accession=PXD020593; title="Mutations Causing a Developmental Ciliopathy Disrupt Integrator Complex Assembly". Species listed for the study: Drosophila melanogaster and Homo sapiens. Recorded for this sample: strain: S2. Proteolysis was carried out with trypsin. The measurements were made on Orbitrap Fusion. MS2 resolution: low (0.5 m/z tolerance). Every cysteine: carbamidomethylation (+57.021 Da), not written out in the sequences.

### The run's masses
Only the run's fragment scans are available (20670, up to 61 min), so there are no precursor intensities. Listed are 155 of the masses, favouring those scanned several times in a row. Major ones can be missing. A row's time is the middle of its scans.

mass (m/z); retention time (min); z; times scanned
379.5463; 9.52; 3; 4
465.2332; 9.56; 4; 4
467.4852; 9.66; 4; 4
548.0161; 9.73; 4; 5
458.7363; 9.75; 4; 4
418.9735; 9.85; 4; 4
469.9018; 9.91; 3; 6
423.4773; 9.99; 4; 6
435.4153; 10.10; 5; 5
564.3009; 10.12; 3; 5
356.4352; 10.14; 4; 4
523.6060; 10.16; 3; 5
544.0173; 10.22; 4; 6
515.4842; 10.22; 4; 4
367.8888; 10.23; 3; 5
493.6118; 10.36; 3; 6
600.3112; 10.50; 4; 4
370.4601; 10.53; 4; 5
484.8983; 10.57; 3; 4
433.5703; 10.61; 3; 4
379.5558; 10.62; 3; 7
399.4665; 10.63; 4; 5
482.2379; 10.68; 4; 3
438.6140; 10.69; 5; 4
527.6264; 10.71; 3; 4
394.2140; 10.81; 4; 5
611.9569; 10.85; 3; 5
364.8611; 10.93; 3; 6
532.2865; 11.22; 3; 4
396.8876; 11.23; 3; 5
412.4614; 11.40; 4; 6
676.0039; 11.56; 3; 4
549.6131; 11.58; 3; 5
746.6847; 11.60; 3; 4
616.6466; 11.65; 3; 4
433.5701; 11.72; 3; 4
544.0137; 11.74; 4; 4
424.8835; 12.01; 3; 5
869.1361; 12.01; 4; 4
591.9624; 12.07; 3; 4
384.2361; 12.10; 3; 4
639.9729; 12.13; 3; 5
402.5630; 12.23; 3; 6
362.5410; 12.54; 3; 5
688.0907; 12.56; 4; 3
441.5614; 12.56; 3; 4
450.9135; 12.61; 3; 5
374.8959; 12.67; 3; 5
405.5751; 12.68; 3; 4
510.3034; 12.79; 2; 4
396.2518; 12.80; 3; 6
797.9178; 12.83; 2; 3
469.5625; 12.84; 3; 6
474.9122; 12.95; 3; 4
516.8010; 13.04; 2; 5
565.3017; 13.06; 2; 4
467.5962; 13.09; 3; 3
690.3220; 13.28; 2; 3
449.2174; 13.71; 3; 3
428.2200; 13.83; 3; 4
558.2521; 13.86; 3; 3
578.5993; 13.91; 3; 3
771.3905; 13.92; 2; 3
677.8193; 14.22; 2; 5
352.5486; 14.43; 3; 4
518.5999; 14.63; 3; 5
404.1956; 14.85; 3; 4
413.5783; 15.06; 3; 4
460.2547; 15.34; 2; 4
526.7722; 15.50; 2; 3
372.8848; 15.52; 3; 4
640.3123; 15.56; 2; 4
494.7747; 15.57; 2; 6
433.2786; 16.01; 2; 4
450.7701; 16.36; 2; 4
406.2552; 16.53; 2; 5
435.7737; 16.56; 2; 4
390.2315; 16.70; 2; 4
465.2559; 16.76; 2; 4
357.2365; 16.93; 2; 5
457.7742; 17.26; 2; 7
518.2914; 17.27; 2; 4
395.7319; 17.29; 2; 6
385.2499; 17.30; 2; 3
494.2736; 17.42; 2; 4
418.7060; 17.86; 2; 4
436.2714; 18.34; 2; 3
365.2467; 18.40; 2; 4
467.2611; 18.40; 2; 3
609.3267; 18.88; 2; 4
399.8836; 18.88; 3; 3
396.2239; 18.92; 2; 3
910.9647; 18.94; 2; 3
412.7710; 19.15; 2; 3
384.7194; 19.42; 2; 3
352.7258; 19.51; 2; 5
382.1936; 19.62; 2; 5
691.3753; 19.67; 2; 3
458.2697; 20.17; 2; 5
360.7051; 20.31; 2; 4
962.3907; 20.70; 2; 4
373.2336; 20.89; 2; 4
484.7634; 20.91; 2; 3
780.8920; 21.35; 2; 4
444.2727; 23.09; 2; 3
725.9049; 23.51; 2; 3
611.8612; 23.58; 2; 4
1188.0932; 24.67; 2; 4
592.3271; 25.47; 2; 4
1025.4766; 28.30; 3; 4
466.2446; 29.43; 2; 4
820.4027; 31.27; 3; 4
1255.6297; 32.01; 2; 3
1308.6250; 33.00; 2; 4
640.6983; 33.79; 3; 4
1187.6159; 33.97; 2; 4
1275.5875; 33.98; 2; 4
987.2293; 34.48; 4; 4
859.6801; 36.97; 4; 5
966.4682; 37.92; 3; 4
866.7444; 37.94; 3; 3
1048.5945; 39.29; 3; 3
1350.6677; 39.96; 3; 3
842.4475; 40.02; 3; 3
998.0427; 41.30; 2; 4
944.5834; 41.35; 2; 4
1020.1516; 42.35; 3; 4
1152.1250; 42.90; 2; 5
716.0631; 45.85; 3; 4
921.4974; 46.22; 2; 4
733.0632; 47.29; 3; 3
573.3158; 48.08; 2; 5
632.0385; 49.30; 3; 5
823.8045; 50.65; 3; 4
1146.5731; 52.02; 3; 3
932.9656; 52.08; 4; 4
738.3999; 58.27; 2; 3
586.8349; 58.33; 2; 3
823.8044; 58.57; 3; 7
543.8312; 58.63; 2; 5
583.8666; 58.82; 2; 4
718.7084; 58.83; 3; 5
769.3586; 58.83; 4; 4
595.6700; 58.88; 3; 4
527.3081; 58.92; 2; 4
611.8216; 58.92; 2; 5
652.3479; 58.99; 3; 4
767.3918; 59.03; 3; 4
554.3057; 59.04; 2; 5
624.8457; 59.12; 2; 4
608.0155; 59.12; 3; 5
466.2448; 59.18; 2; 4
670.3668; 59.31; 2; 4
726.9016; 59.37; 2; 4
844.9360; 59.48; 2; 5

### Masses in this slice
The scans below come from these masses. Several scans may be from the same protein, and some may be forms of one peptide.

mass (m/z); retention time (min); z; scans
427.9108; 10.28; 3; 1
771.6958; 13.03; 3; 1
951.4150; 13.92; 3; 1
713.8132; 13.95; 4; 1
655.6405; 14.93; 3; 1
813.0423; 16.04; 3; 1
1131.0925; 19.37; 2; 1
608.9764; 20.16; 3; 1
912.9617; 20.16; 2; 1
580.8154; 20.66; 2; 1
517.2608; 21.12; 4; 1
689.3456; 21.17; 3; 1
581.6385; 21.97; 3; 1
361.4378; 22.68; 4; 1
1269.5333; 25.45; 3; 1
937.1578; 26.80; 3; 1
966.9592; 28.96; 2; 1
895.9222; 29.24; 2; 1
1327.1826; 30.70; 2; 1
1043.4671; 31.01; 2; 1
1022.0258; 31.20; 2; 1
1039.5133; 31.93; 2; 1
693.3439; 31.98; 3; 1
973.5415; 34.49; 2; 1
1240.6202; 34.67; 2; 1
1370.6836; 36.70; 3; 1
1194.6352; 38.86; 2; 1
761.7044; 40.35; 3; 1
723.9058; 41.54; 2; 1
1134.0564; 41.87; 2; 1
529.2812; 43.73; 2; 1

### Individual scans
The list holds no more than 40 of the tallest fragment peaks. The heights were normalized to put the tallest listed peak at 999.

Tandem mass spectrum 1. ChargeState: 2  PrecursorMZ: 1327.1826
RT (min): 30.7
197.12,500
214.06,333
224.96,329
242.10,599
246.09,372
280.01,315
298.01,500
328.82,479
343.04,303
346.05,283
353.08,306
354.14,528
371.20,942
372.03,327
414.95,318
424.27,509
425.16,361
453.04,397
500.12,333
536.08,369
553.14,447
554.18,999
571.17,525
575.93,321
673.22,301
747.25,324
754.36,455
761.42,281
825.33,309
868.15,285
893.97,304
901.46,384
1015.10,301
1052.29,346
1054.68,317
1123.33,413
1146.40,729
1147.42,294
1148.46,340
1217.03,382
Assigned peaks:
246.09: y_2 +VK
1146.40: y_10
673.22: y_12^2 +AQ
242.10: b_2 +QL
371.20: b_3 +E
571.17: b_5 +VT
868.15: b_8 +PVT
224.96: b_2-17
353.08: b_3-18
354.14: b_3-17
553.14: b_5-18
554.18: b_5-17
214.06: a_2
343.04: a_3
372.03: b_3 13C
1147.42: y_10 13C
Likeliest peptide: QLEVTPVTPIVMAQPSQEMEQAVK (good, 90%)
Protein: E3 SUMO-protein ligase RanBP2 (Nup358, A0A0B4K7J2)

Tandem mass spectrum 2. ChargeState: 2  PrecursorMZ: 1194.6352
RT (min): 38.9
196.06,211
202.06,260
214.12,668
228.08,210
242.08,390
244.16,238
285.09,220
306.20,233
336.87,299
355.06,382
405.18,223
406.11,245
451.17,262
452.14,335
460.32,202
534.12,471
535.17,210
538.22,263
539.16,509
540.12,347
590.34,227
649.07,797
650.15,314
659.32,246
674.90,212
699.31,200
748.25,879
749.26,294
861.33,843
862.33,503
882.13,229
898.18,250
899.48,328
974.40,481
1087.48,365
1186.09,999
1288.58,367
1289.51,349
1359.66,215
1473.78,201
Assigned peaks:
306.20: y_2 +MR
405.18: y_3 +V
534.12: y_4 +E
649.07: y_5 +D
748.25: y_6 +V
861.33: y_7 +L
974.40: y_8 +L
1087.48: y_9 +L
1288.58: y_11 +SN
1359.66: y_12 +A
242.08: b_2 +QI
355.06: b_3 +L
451.17: b_4-18
452.14: b_4-17
538.22: b_5-18
539.16: b_5-17
699.31: b_6-17
898.18: b_8-18
214.12: a_2
535.17: y_4 13C
650.15: y_5 13C
749.26: y_6 13C
862.33: y_7 13C
1289.51: y_11 13C
Likeliest peptide: QILNSCSIIASNLLLVDEVMR (firm, 99%)
Protein: Chaperonin containing TCP1 subunit 6 (CCT6, Q9VXQ5)

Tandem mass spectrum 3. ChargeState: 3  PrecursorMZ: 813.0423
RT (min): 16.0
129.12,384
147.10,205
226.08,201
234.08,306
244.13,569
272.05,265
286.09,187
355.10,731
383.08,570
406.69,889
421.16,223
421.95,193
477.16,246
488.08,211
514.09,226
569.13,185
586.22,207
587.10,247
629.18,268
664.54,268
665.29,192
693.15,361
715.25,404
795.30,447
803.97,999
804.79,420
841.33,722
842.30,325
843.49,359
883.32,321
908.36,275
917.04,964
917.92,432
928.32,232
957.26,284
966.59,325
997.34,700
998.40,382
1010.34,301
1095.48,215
Assigned peaks:
147.10: y_1 +K
244.13: y_2 +P
841.33: y_8
421.16: y_8^2
928.32: y_9 +S
665.29: y_13^2
843.49: y_17^2
917.04: y_18^2 +F
966.59: y_19^2 +V
1010.34: y_20^2 +S
883.32: b_18^2
997.34: b_20^2 +TQ
129.12: y_1-18
226.08: y_2-18
272.05: b_3-18
488.08: b_5-18
587.10: b_6-18
908.36: y_18-18^2 or y_18-17^2
842.30: y_8 13C
Likeliest peptide: DSSESVFGGNKADSQSPATQEAPK (good, 90%)
Protein: E3 SUMO-protein ligase RanBP2 (Nup358, A0A0B4K7J2)

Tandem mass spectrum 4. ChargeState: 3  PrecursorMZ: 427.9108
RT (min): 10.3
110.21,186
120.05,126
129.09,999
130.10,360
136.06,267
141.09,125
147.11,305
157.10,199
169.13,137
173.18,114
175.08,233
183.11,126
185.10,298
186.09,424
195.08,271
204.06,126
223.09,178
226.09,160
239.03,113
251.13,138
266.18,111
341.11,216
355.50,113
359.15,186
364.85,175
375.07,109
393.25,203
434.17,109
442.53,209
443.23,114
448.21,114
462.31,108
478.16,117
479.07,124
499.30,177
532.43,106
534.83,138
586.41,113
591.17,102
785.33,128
Assigned peaks:
147.11: y_1 +K
204.06: y_2 +G
341.11: y_3 +H
478.16: y_4 +H
591.17: y_5 +L
364.85: y_6^2 +H
785.33: y_7 +G
393.25: y_7^2
443.23: y_8^2 +V
499.30: y_9^2 +L
534.83: y_10^2 +A
129.09: y_1-18
462.31: b_9-18^2
186.09: a_2 or y_2-18
110.21: Imm-H
Likeliest peptide: NVALVGHLHHGK (firm, 99%)
Protein: 116 kDa U5 small nuclear ribonucleoprotein component (Dmel\CG4849, Q9VAX8)

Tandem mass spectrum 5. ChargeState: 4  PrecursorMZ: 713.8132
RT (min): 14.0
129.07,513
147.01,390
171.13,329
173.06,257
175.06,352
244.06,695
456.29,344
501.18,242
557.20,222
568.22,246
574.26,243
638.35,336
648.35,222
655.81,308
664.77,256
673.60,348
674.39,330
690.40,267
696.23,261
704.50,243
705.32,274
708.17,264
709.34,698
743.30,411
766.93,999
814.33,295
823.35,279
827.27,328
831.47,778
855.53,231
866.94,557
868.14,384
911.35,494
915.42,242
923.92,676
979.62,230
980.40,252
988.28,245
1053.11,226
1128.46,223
Assigned peaks:
147.01: y_1 +K
574.26: y_12^2
638.35: y_13^2 +E
766.93: y_16^2 +DAA
831.47: y_17^2 +E
866.94: y_18^2 +A
923.92: y_19^2 +N
175.06: b_2 +SS
911.35: b_19^2
129.07: y_1-18
1128.46: y_12-18
979.62: y_20-18^2
244.06: b_3-18
915.42: y_19-17^2 or y_19-18^2
988.28: y_20^2 or b_11-18
Likeliest peptide: SSSATADEGAENAEDAAEDAGEKEGAGGKK (good, 90%)
Protein: Regulatory protein zeste (Dmel\CG3548, Q9W140)

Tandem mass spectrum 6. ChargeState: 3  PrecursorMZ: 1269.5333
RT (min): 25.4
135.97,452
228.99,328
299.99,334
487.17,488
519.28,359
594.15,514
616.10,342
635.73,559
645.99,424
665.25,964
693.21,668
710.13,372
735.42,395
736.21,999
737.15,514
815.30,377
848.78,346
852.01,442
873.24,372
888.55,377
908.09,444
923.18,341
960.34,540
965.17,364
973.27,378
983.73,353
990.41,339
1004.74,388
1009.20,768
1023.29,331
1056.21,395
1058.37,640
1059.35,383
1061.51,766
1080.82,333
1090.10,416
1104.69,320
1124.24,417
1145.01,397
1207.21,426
Assigned peaks:
594.15: y_5
665.25: y_6 +A
736.21: y_7 +A
873.24: y_8 +H
960.34: y_9 +S
1090.10: y_19^2
487.17: b_5
990.41: b_10
973.27: y_17^2 or b_10-17
135.97: Imm-Y
737.15: y_7 13C
Likeliest peptide: GIDNSFGSPDVHNNSSAYEDAEDDFYSHAAFSANR (good, 90%)
Protein: E3 SUMO-protein ligase RanBP2 (Nup358, A0A0B4K7J2)

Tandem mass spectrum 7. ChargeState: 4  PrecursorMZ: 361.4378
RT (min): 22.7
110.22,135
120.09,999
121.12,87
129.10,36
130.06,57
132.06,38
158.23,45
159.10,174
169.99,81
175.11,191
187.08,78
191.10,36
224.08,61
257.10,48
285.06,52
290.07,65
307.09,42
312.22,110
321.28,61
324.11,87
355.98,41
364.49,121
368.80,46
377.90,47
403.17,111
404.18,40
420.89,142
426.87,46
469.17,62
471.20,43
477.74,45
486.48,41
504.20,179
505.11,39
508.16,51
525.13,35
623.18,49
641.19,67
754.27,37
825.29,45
Assigned peaks:
175.11: y_1 +R
290.07: y_2 +D
403.17: y_3 +L
504.20: y_4 +T
641.19: y_5 +H
321.28: y_5^2
754.27: y_6 +L
377.90: y_6^2
825.29: y_7 +A
471.20: b_3 +FWH
312.22: y_5-18^2
477.74: y_8-18^2
120.09: Imm-F
159.10: Imm-W
505.11: y_4 13C
Likeliest peptide: FWHFALHTLDR (good, 95%)
Protein: E3 SUMO-protein ligase RanBP2 (Nup358, A0A0B4K7J2)

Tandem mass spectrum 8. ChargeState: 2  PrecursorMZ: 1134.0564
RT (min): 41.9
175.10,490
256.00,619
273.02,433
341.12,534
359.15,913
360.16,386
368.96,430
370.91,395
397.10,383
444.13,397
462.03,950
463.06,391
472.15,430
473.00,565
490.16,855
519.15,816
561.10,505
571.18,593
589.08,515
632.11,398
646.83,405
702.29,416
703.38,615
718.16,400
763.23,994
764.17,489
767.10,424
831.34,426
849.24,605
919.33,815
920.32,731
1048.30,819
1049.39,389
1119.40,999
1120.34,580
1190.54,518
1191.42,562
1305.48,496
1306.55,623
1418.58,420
Assigned peaks:
175.10: y_1 +R
519.15: y_4 +NTE
632.11: y_5 +L
763.23: y_6 +M
919.33: y_8 +GV
1048.30: y_9 +E
1119.40: y_10 +A
1190.54: y_11 +A
1305.48: y_12 +D
1418.58: y_13 +I
490.16: b_5
589.08: b_6 +V
702.29: b_7 +L
849.24: b_8 +F
472.15: b_5-18
571.18: b_6-18
831.34: b_8-18
764.17: y_6 13C
1049.39: y_9 13C
1120.34: y_10 13C
Likeliest peptide: MSDGVVLFIDAAEGVMLNTER (firm, 99%)
Protein: 116 kDa U5 small nuclear ribonucleoprotein component (Dmel\CG4849, Q9VAX8)

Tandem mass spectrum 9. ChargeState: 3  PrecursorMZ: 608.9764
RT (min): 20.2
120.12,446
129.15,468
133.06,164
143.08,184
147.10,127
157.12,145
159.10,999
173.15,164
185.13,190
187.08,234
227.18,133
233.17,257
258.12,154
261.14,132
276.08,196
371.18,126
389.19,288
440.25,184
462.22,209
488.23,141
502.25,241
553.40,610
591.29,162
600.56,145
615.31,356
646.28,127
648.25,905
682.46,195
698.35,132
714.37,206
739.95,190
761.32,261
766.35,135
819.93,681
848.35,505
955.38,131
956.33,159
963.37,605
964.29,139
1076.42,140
Assigned peaks:
147.10: y_1 +K
389.19: y_3 +NQ
502.25: y_4 +I
615.31: y_5 +L
714.37: y_6 +V
682.46: y_12^2
739.95: y_13^2 +D
819.93: y_14^2 +C
187.08: b_2 +SV
462.22: b_4 +CD
129.15: y_1-18
258.12: y_2-17
371.18: y_3-18
159.10: a_2
120.12: Imm-F
Likeliest peptide: SVCDGTDKTFVLINQK (firm, 99%)
Protein: Chaperonin containing TCP1 subunit 6 (CCT6, Q9VXQ5)

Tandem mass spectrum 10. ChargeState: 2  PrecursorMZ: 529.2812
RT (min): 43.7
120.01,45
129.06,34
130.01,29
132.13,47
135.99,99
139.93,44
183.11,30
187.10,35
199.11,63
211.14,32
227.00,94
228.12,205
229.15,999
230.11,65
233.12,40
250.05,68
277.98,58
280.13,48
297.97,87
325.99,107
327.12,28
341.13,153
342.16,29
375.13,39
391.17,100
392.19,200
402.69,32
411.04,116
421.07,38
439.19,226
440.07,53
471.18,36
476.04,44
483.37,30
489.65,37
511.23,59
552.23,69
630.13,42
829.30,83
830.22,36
Assigned peaks:
132.13: y_1 +L
229.15: y_2 +P
392.19: y_3 +Y
227.00: b_2 +[-17.0265]-QD
325.99: b_3 +V
439.19: b_4 +L
552.23: b_5 +I
829.30: b_7 +NY
211.14: y_2-18
375.13: y_3-17
199.11: a_2
297.97: a_3
135.99: Imm-Y
440.07: b_4 13C
830.22: b_7 13C
Likeliest peptide: [-17.0265]-QDVLINYPL (firm, 99%)
Protein: 116 kDa U5 small nuclear ribonucleoprotein component (Dmel\CG4849, Q9VAX8)

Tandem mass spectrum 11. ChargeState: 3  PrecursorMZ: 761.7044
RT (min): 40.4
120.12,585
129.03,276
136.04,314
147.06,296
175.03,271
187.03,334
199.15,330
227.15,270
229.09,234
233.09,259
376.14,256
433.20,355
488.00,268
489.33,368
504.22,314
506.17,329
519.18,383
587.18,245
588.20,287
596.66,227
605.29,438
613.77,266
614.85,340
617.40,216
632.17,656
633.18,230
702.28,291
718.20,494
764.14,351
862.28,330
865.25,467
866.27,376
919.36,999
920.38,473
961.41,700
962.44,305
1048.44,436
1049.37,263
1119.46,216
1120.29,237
Compared with scan 8, the neutral mass is about 15.99 Da heavier. Recurring here: that scan's y_1, y_4, y_5, y_8, y_9 and y_10. Shifted by that mass: scan 8's b_5 to 506.17, b_6 to 605.29, b_7 to 718.20, b_8 to 865.25.
Assigned peaks:
175.03: y_1 +R
519.18: y_4 +NTE
632.17: y_5 +L
862.28: y_7 +VM
919.36: y_8 +G
1048.44: y_9 +E
1119.46: y_10 +A
506.17: b_5
605.29: b_6 +V
718.20: b_7 +L
865.25: b_8 +F
488.00: b_5-18
702.28: b_14-18^2
120.12: Imm-F
633.18: y_5 13C
920.38: y_8 13C
1049.37: y_9 13C
Likeliest peptide: M[+15.9949]SDGVVLFIDAAEGVMLNTER (firm, 99%)
Protein: 116 kDa U5 small nuclear ribonucleoprotein component (Dmel\CG4849, Q9VAX8)

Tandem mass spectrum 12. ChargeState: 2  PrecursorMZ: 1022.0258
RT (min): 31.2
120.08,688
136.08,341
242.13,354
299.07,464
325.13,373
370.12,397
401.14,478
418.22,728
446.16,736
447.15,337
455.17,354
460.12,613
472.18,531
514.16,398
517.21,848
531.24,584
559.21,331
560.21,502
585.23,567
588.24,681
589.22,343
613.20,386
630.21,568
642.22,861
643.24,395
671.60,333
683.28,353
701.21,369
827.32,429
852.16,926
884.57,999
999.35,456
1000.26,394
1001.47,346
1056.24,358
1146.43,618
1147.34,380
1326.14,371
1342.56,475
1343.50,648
Assigned peaks:
642.22: y_6
827.32: y_8 +AN
999.35: y_10 +GD
1146.43: y_11 +F
1342.56: y_13 +PV
446.16: b_5
559.21: b_6 +I
630.21: b_7 +A
701.21: b_8 +A
683.28: b_8-18
531.24: a_6
120.08: Imm-F
643.24: y_6 13C
1147.34: y_11 13C
Likeliest peptide: LAFGGIAAPVFGDANPFGGHK (good, 90%)
Protein: E3 SUMO-protein ligase RanBP2 (Nup358, A0A0B4K7J2)

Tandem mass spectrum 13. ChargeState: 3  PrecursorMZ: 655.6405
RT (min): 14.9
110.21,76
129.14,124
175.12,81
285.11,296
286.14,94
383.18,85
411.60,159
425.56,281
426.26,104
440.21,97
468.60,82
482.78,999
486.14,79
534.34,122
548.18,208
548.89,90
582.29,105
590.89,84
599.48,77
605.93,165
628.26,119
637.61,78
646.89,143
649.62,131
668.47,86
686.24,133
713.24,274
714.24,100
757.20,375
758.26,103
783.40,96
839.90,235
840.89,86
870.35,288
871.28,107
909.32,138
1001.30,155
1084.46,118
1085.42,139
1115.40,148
Assigned peaks:
175.12: y_1 +R
686.24: y_5
757.20: y_6 +A
870.35: y_7 +I
1001.30: y_8 +M
1115.40: y_9 +N
486.14: b_4
713.24: b_7 +AVG
425.56: b_8^2 +H
482.78: b_9^2 +N
548.18: b_10^2 +M
628.26: a_6
649.62: p-18^3
714.24: b_7 13C
758.26: y_6 13C
871.28: y_7 13C
Likeliest peptide: VRDDAVGHNMIATCYSR (firm, 99%)
Protein: E3 SUMO-protein ligase RanBP2 (Nup358, A0A0B4K7J2)

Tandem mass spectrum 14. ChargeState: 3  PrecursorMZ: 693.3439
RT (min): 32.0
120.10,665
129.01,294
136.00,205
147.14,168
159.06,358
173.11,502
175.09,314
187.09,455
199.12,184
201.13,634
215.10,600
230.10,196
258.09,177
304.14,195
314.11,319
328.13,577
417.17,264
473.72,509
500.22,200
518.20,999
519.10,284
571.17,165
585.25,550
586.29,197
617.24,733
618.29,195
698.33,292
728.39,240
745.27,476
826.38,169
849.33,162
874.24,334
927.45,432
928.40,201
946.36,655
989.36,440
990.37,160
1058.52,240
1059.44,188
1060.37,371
Assigned peaks:
175.09: y_1 +R
304.14: y_2 +E
417.17: y_3 +L
518.20: y_4 +T
617.24: y_5 +V
745.27: y_6 +Q
874.24: y_7 +E
989.36: y_8 +D
1060.37: y_9 +A
201.13: b_2 +SL
314.11: b_3 +L
500.22: b_4 +W
571.17: b_5 +A
173.11: a_2
728.39: y_6-17 or a_7
120.10: Imm-F
159.06: Imm-W
519.10: y_4 13C
618.29: y_5 13C
990.37: y_8 13C
Likeliest peptide: SLLWAANDFADEQVTLER (firm, 99%)
Protein: E3 SUMO-protein ligase RanBP2 (Nup358, A0A0B4K7J2)

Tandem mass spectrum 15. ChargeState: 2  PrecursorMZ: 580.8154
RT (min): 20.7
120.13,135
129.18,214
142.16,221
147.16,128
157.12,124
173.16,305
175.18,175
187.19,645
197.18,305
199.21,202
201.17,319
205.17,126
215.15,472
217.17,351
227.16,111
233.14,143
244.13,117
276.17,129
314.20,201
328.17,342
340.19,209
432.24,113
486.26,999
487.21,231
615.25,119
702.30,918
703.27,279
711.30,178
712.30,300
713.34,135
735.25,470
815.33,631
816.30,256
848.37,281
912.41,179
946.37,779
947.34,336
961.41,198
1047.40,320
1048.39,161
Assigned peaks:
147.16: y_1 +K
276.17: y_2 +E
486.26: y_4 +PL
615.25: y_5 +E
702.30: y_6 +S
815.33: y_7 +I
946.37: y_8 +M
1047.40: y_9 +T
215.15: b_2 +IT
328.17: b_3-18
187.19: a_2
487.21: y_4 13C
703.27: y_6 13C
816.30: y_7 13C
947.34: y_8 13C
1048.39: y_9 13C
Likeliest peptide: ITMISEPLEK (firm, 99%)
Protein: 116 kDa U5 small nuclear ribonucleoprotein component (Dmel\CG4849, Q9VAX8)

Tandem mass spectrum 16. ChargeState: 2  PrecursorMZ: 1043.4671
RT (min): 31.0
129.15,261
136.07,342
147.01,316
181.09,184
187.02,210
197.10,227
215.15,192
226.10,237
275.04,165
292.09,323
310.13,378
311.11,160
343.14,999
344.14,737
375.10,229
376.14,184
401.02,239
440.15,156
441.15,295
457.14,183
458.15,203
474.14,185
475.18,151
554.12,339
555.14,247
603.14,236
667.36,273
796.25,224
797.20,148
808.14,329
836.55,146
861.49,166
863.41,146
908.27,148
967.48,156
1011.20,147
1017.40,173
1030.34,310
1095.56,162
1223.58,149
Assigned peaks:
147.01: y_1 +K
310.13: y_2 +Y
441.15: y_3 +M
554.12: y_4 +L
667.36: y_5 +I
796.25: y_6 +E
292.09: y_2-18
401.02: b_4-18
458.15: b_5-18
136.07: Imm-Y
797.20: y_6 13C
Likeliest peptide: DDTSGGDGEQNTLEILMYK (good, 90%)
Protein: E3 SUMO-protein ligase RanBP2 (Nup358, A0A0B4K7J2)

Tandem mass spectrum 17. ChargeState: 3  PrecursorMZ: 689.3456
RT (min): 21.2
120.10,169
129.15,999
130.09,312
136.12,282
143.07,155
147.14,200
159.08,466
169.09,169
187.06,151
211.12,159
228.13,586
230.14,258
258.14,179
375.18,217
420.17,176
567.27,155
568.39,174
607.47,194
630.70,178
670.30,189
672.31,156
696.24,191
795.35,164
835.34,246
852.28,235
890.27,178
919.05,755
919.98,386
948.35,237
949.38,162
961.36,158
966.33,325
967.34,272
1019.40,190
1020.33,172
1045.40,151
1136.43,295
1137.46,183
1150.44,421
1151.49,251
Assigned peaks:
147.14: y_1 +K
672.31: y_5
1045.40: y_8 +ELM
919.05: y_15^2
230.14: b_2 +TK
1150.44: b_10
129.15: y_1-18
567.27: b_10-17^2 or b_10-18^2
1151.49: b_10 13C
Likeliest peptide: TKPVDLHMVELMEMQHK (good, 90%)
Protein: Chaperonin containing TCP1 subunit 6 (CCT6, Q9VXQ5)

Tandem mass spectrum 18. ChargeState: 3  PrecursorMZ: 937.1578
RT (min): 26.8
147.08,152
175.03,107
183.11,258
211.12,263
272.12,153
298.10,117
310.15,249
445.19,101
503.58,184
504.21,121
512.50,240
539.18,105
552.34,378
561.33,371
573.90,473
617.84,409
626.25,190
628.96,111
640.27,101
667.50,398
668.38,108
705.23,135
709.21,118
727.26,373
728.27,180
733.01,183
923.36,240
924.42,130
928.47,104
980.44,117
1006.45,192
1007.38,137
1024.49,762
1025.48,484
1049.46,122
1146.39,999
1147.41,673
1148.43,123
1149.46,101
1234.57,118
Relative to scan 1, this peptide measures about 156.10 Da heavier. Shared peaks include that scan's y_10. Moved by the same mass: scan 1's b_5 to 727.26 (b_6 here), b_8 to 1024.49 (b_9 here).
Assigned peaks:
147.08: y_1 +K
445.19: y_4 +QAV
705.23: y_6 +ME
1049.46: y_9 +SQE
1146.39: y_10 +P
573.90: y_10^2
626.25: b_5
727.26: b_6 +T
923.36: b_8 +PV
1024.49: b_9 +T
561.33: b_10^2 +P
1234.57: b_11 +I
617.84: b_11^2
667.50: b_12^2 +V
733.01: b_13^2 +M
709.21: b_6-18
1006.45: b_9-18
728.27: b_6 13C
1025.48: b_9 13C
1147.41: y_10 13C
Likeliest peptide: RQLEVTPVTPIVMAQPSQEMEQAVK (firm, 99%)
Protein: E3 SUMO-protein ligase RanBP2 (Nup358, A0A0B4K7J2)

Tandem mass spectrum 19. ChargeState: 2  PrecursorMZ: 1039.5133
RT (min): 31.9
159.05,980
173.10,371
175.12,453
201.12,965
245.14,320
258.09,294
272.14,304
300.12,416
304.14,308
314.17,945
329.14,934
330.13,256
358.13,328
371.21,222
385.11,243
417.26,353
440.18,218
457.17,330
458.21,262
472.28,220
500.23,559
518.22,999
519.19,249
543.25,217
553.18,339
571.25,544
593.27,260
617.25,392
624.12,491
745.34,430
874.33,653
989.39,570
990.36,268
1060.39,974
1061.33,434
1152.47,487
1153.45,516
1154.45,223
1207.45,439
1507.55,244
Same neutral mass as scan 14, at another charge and at about the same time. Recurring here: scan 14's y_2, y_3, y_4, y_5, y_6, y_7, y_8 and y_9.
Assigned peaks:
175.12: y_1 +R
304.14: y_2 +E
417.26: y_3 +L
518.22: y_4 +T
617.25: y_5 +V
745.34: y_6 +Q
874.33: y_7 +E
989.39: y_8 +D
1060.39: y_9 +A
1207.45: y_10 +F
1507.55: y_13 +AND
201.12: b_2 +SL
314.17: b_3 +L
500.23: b_4 +W
571.25: b_5 +A
553.18: b_5-18
173.10: a_2
472.28: a_4
543.25: a_5
159.05: Imm-W
519.19: y_4 13C
990.36: y_8 13C
1061.33: y_9 13C
Likeliest peptide: SLLWAANDFADEQVTLER (firm, 99%)
Protein: E3 SUMO-protein ligase RanBP2 (Nup358, A0A0B4K7J2)

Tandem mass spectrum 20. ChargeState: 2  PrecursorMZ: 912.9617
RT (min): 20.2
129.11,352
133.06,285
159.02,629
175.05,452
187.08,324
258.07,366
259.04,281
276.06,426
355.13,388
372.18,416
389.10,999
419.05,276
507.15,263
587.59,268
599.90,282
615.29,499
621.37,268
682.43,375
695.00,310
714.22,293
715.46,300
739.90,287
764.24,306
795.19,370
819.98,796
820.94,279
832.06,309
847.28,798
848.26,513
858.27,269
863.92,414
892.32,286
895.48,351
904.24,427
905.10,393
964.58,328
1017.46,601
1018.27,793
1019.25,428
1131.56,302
The same neutral mass as scan 9, in a different charge state and at about the same time. Shared peaks include that scan's b_2, y_3, y_5, y_6, y_12^2, y_13^2 and y_14^2.
Assigned peaks:
389.10: y_3 +NQK
615.29: y_5 +LI
714.22: y_6 +V
682.43: y_12^2
739.90: y_13^2 +D
819.98: y_14^2 +C
187.08: b_2 +SV
129.11: y_1-18
159.02: a_2
904.24: p-18^2
Likeliest peptide: SVCDGTDKTFVLINQK (good, 90%)
Protein: Chaperonin containing TCP1 subunit 6 (CCT6, Q9VXQ5)

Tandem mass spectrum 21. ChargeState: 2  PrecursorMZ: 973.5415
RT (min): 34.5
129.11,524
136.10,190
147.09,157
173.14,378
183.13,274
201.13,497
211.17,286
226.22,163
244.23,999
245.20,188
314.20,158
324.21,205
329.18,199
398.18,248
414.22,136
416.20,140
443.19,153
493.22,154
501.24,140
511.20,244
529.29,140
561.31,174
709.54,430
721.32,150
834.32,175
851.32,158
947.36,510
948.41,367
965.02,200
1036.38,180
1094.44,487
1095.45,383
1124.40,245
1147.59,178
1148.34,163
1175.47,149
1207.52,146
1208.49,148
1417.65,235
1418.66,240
Assigned peaks:
147.09: y_1 +K
244.23: y_2 +P
414.22: y_4 +GI
561.31: y_5 +F
947.36: y_10
1094.44: y_11 +F
1207.52: y_12 +L
1417.65: y_14 +PL
709.54: y_14^2
201.13: b_2 +SI
314.20: b_3 +I
529.29: b_6 +GGT
129.11: y_1-18
226.22: y_2-18
183.13: b_2-18
511.20: b_6-18
721.32: b_8-18
834.32: b_9-18
173.14: a_2
501.24: a_6
948.41: y_10 13C
1095.45: y_11 13C
1418.66: y_14 13C
Likeliest peptide: SIIGGTPLLFGGSNAFGIPK (firm, 99%)
Protein: E3 SUMO-protein ligase RanBP2 (Nup358, A0A0B4K7J2)

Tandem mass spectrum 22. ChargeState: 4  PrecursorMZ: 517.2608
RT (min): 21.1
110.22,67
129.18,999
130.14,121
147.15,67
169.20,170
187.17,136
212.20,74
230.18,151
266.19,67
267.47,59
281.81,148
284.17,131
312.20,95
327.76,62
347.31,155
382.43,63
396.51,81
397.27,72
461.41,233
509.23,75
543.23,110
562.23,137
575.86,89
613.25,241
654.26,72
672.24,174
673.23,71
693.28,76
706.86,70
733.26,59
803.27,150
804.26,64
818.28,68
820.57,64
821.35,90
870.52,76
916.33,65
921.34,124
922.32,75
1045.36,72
The same neutral mass as scan 17, in a different charge state and at about the same time. The peaks in common include scan 17's b_2, y_1, y_5 and y_8.
Assigned peaks:
147.15: y_1 +K
284.17: y_2 +H
543.23: y_4 +MQ
672.24: y_5 +E
803.27: y_6 +M
916.33: y_7 +L
1045.36: y_8 +E
706.86: y_11^2 +HMV
821.35: y_13^2 +DL
870.52: y_14^2 +V
613.25: y_15^3 +P
230.18: b_2 +TK
396.51: b_7^2
575.86: b_10^2 +MVE
129.18: y_1-18
266.19: y_2-18
212.20: b_2-18
673.23: y_5 13C
804.26: y_6 13C
Likeliest peptide: TKPVDLHMVELMEMQHK (firm, 99%)
Protein: Chaperonin containing TCP1 subunit 6 (CCT6, Q9VXQ5)

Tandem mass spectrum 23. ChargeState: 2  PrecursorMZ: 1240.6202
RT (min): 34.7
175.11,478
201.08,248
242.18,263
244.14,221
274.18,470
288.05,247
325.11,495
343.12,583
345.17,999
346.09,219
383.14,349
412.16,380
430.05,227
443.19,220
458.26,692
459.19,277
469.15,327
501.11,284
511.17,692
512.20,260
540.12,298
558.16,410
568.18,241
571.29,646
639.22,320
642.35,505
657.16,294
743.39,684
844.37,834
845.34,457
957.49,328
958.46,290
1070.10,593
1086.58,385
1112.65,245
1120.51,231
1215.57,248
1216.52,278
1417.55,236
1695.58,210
Assigned peaks:
175.11: y_1 +R
274.18: y_2 +V
345.17: y_3 +A
458.26: y_4 +L
571.29: y_5 +L
642.35: y_6 +A
743.39: y_7 +T
844.37: y_8 +T
957.49: y_9 +L
1086.58: y_10 +E
1215.57: y_11 +E
1417.55: y_13 +SD
1695.58: y_15 +DY
1120.51: y_20^2
242.18: b_3 +AAV
343.12: b_4 +T
657.16: b_7 +WGA
325.11: b_4-18
511.17: b_5-18
568.18: b_6-18
639.22: b_7-18
501.11: a_5
459.19: y_4 13C
512.20: b_5-18 13C
845.34: y_8 13C
Likeliest peptide: AAVTWGAQDYSDEELTTALLAVR (firm, 99%)
Protein: E3 SUMO-protein ligase RanBP2 (Nup358, A0A0B4K7J2)

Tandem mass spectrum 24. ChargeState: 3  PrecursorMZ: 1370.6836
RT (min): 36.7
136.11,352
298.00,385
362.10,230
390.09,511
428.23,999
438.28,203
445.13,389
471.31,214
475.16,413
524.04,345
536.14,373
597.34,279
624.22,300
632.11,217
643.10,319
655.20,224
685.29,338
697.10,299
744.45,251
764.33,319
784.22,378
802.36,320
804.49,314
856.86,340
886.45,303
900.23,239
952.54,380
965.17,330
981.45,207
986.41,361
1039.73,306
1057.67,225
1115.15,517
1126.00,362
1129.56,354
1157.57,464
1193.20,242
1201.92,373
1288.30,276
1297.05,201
Assigned peaks: nothing assigned
Likeliest peptide: none found

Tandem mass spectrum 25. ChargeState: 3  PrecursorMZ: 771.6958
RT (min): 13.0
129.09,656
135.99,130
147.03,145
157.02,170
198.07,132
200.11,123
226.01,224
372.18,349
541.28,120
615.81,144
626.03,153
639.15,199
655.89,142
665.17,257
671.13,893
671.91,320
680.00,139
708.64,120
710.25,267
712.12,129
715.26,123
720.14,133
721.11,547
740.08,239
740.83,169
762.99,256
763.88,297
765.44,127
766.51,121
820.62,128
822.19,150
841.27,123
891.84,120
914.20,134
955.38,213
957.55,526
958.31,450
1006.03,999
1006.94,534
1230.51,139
Assigned peaks:
147.03: y_1 +K
372.18: y_3 +PQ
841.27: y_7
957.55: y_16^2
1006.03: y_17^2 +P
671.13: y_17^3
129.09: b_2 +GA
626.03: b_7
198.07: b_3-18
Likeliest peptide: GASSPPEDDDEDEKVELKPQK (good, 90%)
Protein: Regulatory protein zeste (Dmel\CG3548, Q9W140)

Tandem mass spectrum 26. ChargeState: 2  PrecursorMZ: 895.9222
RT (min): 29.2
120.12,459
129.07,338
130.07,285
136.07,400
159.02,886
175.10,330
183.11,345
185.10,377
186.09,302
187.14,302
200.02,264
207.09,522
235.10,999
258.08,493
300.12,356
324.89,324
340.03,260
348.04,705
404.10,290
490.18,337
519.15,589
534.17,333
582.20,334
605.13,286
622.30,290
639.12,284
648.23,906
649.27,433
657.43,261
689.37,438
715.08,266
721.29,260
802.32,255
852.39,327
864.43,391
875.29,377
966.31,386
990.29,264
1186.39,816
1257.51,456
Assigned peaks:
404.10: y_4
519.15: y_5 +D
689.37: y_7 +AV
852.39: y_8 +Y
966.31: y_9 +N
1186.39: y_11 +GY
1257.51: y_12 +A
235.10: b_2 +SF
348.04: b_3 +L
534.17: b_4 +W
605.13: b_5 +A
129.07: y_1-18
207.09: a_2
120.12: Imm-F
136.07: Imm-Y
159.02: Imm-W
Likeliest peptide: SFLWAGYNYAVDAEGK (firm, 99%)
Protein: E3 SUMO-protein ligase RanBP2 (Nup358, A0A0B4K7J2)

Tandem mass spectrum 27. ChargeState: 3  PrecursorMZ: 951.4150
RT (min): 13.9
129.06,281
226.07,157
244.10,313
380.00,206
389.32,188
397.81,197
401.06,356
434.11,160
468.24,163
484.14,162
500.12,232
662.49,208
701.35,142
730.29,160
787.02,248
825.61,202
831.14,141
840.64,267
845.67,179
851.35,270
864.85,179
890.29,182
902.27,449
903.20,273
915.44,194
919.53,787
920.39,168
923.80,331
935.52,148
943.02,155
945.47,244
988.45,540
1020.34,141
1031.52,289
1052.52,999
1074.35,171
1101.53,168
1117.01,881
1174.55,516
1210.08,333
Assigned peaks:
389.32: y_4
1031.52: y_11
923.80: y_19^2
988.45: y_20^2 +E
1052.52: y_22^2 +GA
1117.01: y_23^2 +E
1174.55: y_24^2 +D
1210.08: y_25^2 +A
434.11: b_5
129.06: y_1-18
244.10: b_3-18
902.27: b_19-18^2
945.47: p-18^3
Likeliest peptide: SSSATADEGAENAEDAAEDAGEKEGAGGKK (good, 90%)
Protein: Regulatory protein zeste (Dmel\CG3548, Q9W140)

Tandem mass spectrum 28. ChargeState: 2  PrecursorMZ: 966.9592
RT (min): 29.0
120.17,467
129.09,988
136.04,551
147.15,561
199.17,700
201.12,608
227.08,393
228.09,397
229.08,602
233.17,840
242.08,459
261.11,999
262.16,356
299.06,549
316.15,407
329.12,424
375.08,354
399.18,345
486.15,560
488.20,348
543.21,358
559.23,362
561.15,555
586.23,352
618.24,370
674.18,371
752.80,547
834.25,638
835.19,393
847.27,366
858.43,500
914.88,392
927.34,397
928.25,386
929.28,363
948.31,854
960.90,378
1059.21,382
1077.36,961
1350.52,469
Assigned peaks:
147.15: y_1 +K
261.11: y_2 +N
561.15: y_4 +NW
674.18: y_5 +I
834.25: y_6 +C
242.08: b_3 +GLA
486.15: b_5 +ED
129.09: y_1-18
543.21: y_4-18
835.19: y_6 13C
Likeliest peptide: GLAEDIENGTVCINWNK (good, 90%)
Protein: 116 kDa U5 small nuclear ribonucleoprotein component (Dmel\CG4849, Q9VAX8)

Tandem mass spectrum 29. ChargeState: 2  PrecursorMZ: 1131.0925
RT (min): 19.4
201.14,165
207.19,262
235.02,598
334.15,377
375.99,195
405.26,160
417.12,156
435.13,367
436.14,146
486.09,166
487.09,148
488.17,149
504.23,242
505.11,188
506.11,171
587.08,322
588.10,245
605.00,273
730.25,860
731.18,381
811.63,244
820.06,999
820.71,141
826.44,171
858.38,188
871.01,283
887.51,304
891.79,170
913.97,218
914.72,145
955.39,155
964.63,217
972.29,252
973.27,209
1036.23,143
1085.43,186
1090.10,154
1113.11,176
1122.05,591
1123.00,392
Assigned peaks:
375.99: y_3 +QTK
505.11: y_4 +E
730.25: y_6 +PQ
858.38: y_7 +K
972.29: y_8 +N
1085.43: y_9 +I
820.06: y_15^2
913.97: y_17^2 +ST
964.63: y_18^2 +T
235.02: b_2 +SF
334.15: b_3 +V
435.13: b_4 +T
488.17: y_4-17
417.12: b_4-18
504.23: b_5-18
955.39: y_8-17 or y_18-18^2
1122.05: p-18^2
436.14: b_4 13C
731.18: y_6 13C
Likeliest peptide: SFVTSTPAANSLINKPQEQTK (firm, 99%)
Protein: E3 SUMO-protein ligase RanBP2 (Nup358, A0A0B4K7J2)

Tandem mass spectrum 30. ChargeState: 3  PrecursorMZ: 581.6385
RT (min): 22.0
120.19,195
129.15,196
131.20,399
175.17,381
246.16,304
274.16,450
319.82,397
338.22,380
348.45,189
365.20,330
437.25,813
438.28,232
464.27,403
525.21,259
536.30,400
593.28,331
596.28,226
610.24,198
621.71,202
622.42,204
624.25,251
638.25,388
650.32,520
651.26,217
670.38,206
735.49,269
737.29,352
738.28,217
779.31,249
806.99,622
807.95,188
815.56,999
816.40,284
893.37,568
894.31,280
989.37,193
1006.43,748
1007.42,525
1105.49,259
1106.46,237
Assigned peaks:
175.17: y_1 +R
338.22: y_2 +Y
437.25: y_3 +V
536.30: y_4 +V
650.32: y_5 +N
779.31: y_6 +E
893.37: y_7 +N
1006.43: y_8 +L
1105.49: y_9 +V
621.71: y_10^2 +H
735.49: y_12^2 +LN
815.56: y_13^2 +C
274.16: b_2 +IC
638.25: b_5 +LNH
319.82: b_5^2
737.29: b_6 +V
246.16: a_2
610.24: a_5
438.28: y_3 13C
651.26: y_5 13C
738.28: b_6 13C
894.31: y_7 13C
1007.42: y_8 13C
Likeliest peptide: ICLNHVLNENVVYR (firm, 99%)
Protein: E3 SUMO-protein ligase RanBP2 (Nup358, A0A0B4K7J2)

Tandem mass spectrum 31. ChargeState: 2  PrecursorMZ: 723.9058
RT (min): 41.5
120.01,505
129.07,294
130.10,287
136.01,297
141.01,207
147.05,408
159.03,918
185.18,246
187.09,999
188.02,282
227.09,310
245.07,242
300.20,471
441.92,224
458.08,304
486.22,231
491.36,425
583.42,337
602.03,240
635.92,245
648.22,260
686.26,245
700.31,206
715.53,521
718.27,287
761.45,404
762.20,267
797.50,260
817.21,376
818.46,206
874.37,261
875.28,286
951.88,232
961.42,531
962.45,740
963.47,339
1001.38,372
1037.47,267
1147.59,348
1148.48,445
Assigned peaks:
147.05: y_1 +K
648.22: y_5
761.45: y_6 +L
874.37: y_7 +I
961.42: y_8 +S
1147.59: y_9 +W
187.09: b_2 +SV
300.20: b_3 +I
486.22: b_4 +W
686.26: b_6 +SI
129.07: y_1-18
159.03: Imm-W
Likeliest peptide: SVIWSILCDILK (firm, 99%)
Protein: Transposable element Hobo transposase (T, P12258)

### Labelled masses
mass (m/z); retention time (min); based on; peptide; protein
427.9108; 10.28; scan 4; NVALVGHLHHGK; 116 kDa U5 small nuclear ribonucleoprotein component (Q9VAX8)
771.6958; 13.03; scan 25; GASSPPEDDDEDEKVELKPQK; Regulatory protein zeste (Q9W140)
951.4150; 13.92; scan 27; SSSATADEGAENAEDAAEDAGEKEGAGGKK; Regulatory protein zeste (Q9W140)
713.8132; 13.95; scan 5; SSSATADEGAENAEDAAEDAGEKEGAGGKK; Regulatory protein zeste (Q9W140)
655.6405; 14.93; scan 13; VRDDAVGHNMIATCYSR; Nup358
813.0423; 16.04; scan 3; DSSESVFGGNKADSQSPATQEAPK; Nup358
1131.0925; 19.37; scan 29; SFVTSTPAANSLINKPQEQTK; Nup358
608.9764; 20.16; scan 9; SVCDGTDKTFVLINQK; CCT6
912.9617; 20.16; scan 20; SVCDGTDKTFVLINQK; CCT6
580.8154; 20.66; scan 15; ITMISEPLEK; 116 kDa U5 small nuclear ribonucleoprotein component (Q9VAX8)
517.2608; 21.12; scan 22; TKPVDLHMVELMEMQHK; CCT6
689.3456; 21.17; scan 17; TKPVDLHMVELMEMQHK; CCT6
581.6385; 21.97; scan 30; ICLNHVLNENVVYR; Nup358
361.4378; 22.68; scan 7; FWHFALHTLDR; Nup358
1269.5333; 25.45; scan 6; GIDNSFGSPDVHNNSSAYEDAEDDFYSHAAFSANR; Nup358
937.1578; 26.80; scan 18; RQLEVTPVTPIVMAQPSQEMEQAVK; Nup358
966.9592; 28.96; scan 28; GLAEDIENGTVCINWNK; 116 kDa U5 small nuclear ribonucleoprotein component (Q9VAX8)
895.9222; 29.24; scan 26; SFLWAGYNYAVDAEGK; Nup358
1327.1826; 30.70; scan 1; QLEVTPVTPIVMAQPSQEMEQAVK; Nup358
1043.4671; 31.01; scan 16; DDTSGGDGEQNTLEILMYK; Nup358
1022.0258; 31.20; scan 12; LAFGGIAAPVFGDANPFGGHK; Nup358
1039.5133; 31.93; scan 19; SLLWAANDFADEQVTLER; Nup358
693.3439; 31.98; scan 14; SLLWAANDFADEQVTLER; Nup358
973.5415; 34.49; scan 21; SIIGGTPLLFGGSNAFGIPK; Nup358
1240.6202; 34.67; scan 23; AAVTWGAQDYSDEELTTALLAVR; Nup358
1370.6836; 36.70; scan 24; unknown; -
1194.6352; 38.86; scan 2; QILNSCSIIASNLLLVDEVMR; CCT6
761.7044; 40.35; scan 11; M[+15.9949]SDGVVLFIDAAEGVMLNTER; 116 kDa U5 small nuclear ribonucleoprotein component (Q9VAX8)
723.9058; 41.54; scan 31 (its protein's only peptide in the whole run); SVIWSILCDILK; T (rests on one peptide)
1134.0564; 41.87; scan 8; MSDGVVLFIDAAEGVMLNTER; 116 kDa U5 small nuclear ribonucleoprotein component (Q9VAX8)
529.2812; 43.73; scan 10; [-17.0265]-QDVLINYPL; 116 kDa U5 small nuclear ribonucleoprotein component (Q9VAX8)

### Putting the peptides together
- Scans 1, 3, 6, 7, 12, 13, 14, 16, 18, 19, 21, 23, 26, 29 and 30: 14 peptides of E3 SUMO-protein ligase RanBP2 (Nup358, A0A0B4K7J2). These scans cover residues 55-71, 152-170, 242-252, 803-837, 840-864, 1401-1418, 1470-1490, 1697-1719, 2088-2101, 2326-2370, 2384-2403 and 2648-2663 of its 2718 residues.
- Scans 2, 9, 17, 20 and 22: 3 peptides of Chaperonin containing TCP1 subunit 6 (CCT6, Q9VXQ5). These scans cover residues 185-201, 282-297 and 505-525 of its 533 residues.
- Scans 4, 8, 10, 11, 15 and 28: 5 peptides of 116 kDa U5 small nuclear ribonucleoprotein component (Dmel\CG4849, Q9VAX8). These scans cover residues 133-144, 223-243, 688-714 and 967-975 of its 975 residues.
- Scans 5, 25 and 27: 2 peptides of Regulatory protein zeste (Dmel\CG3548, Q9W140). These scans cover residues 10-60 of its 453 residues.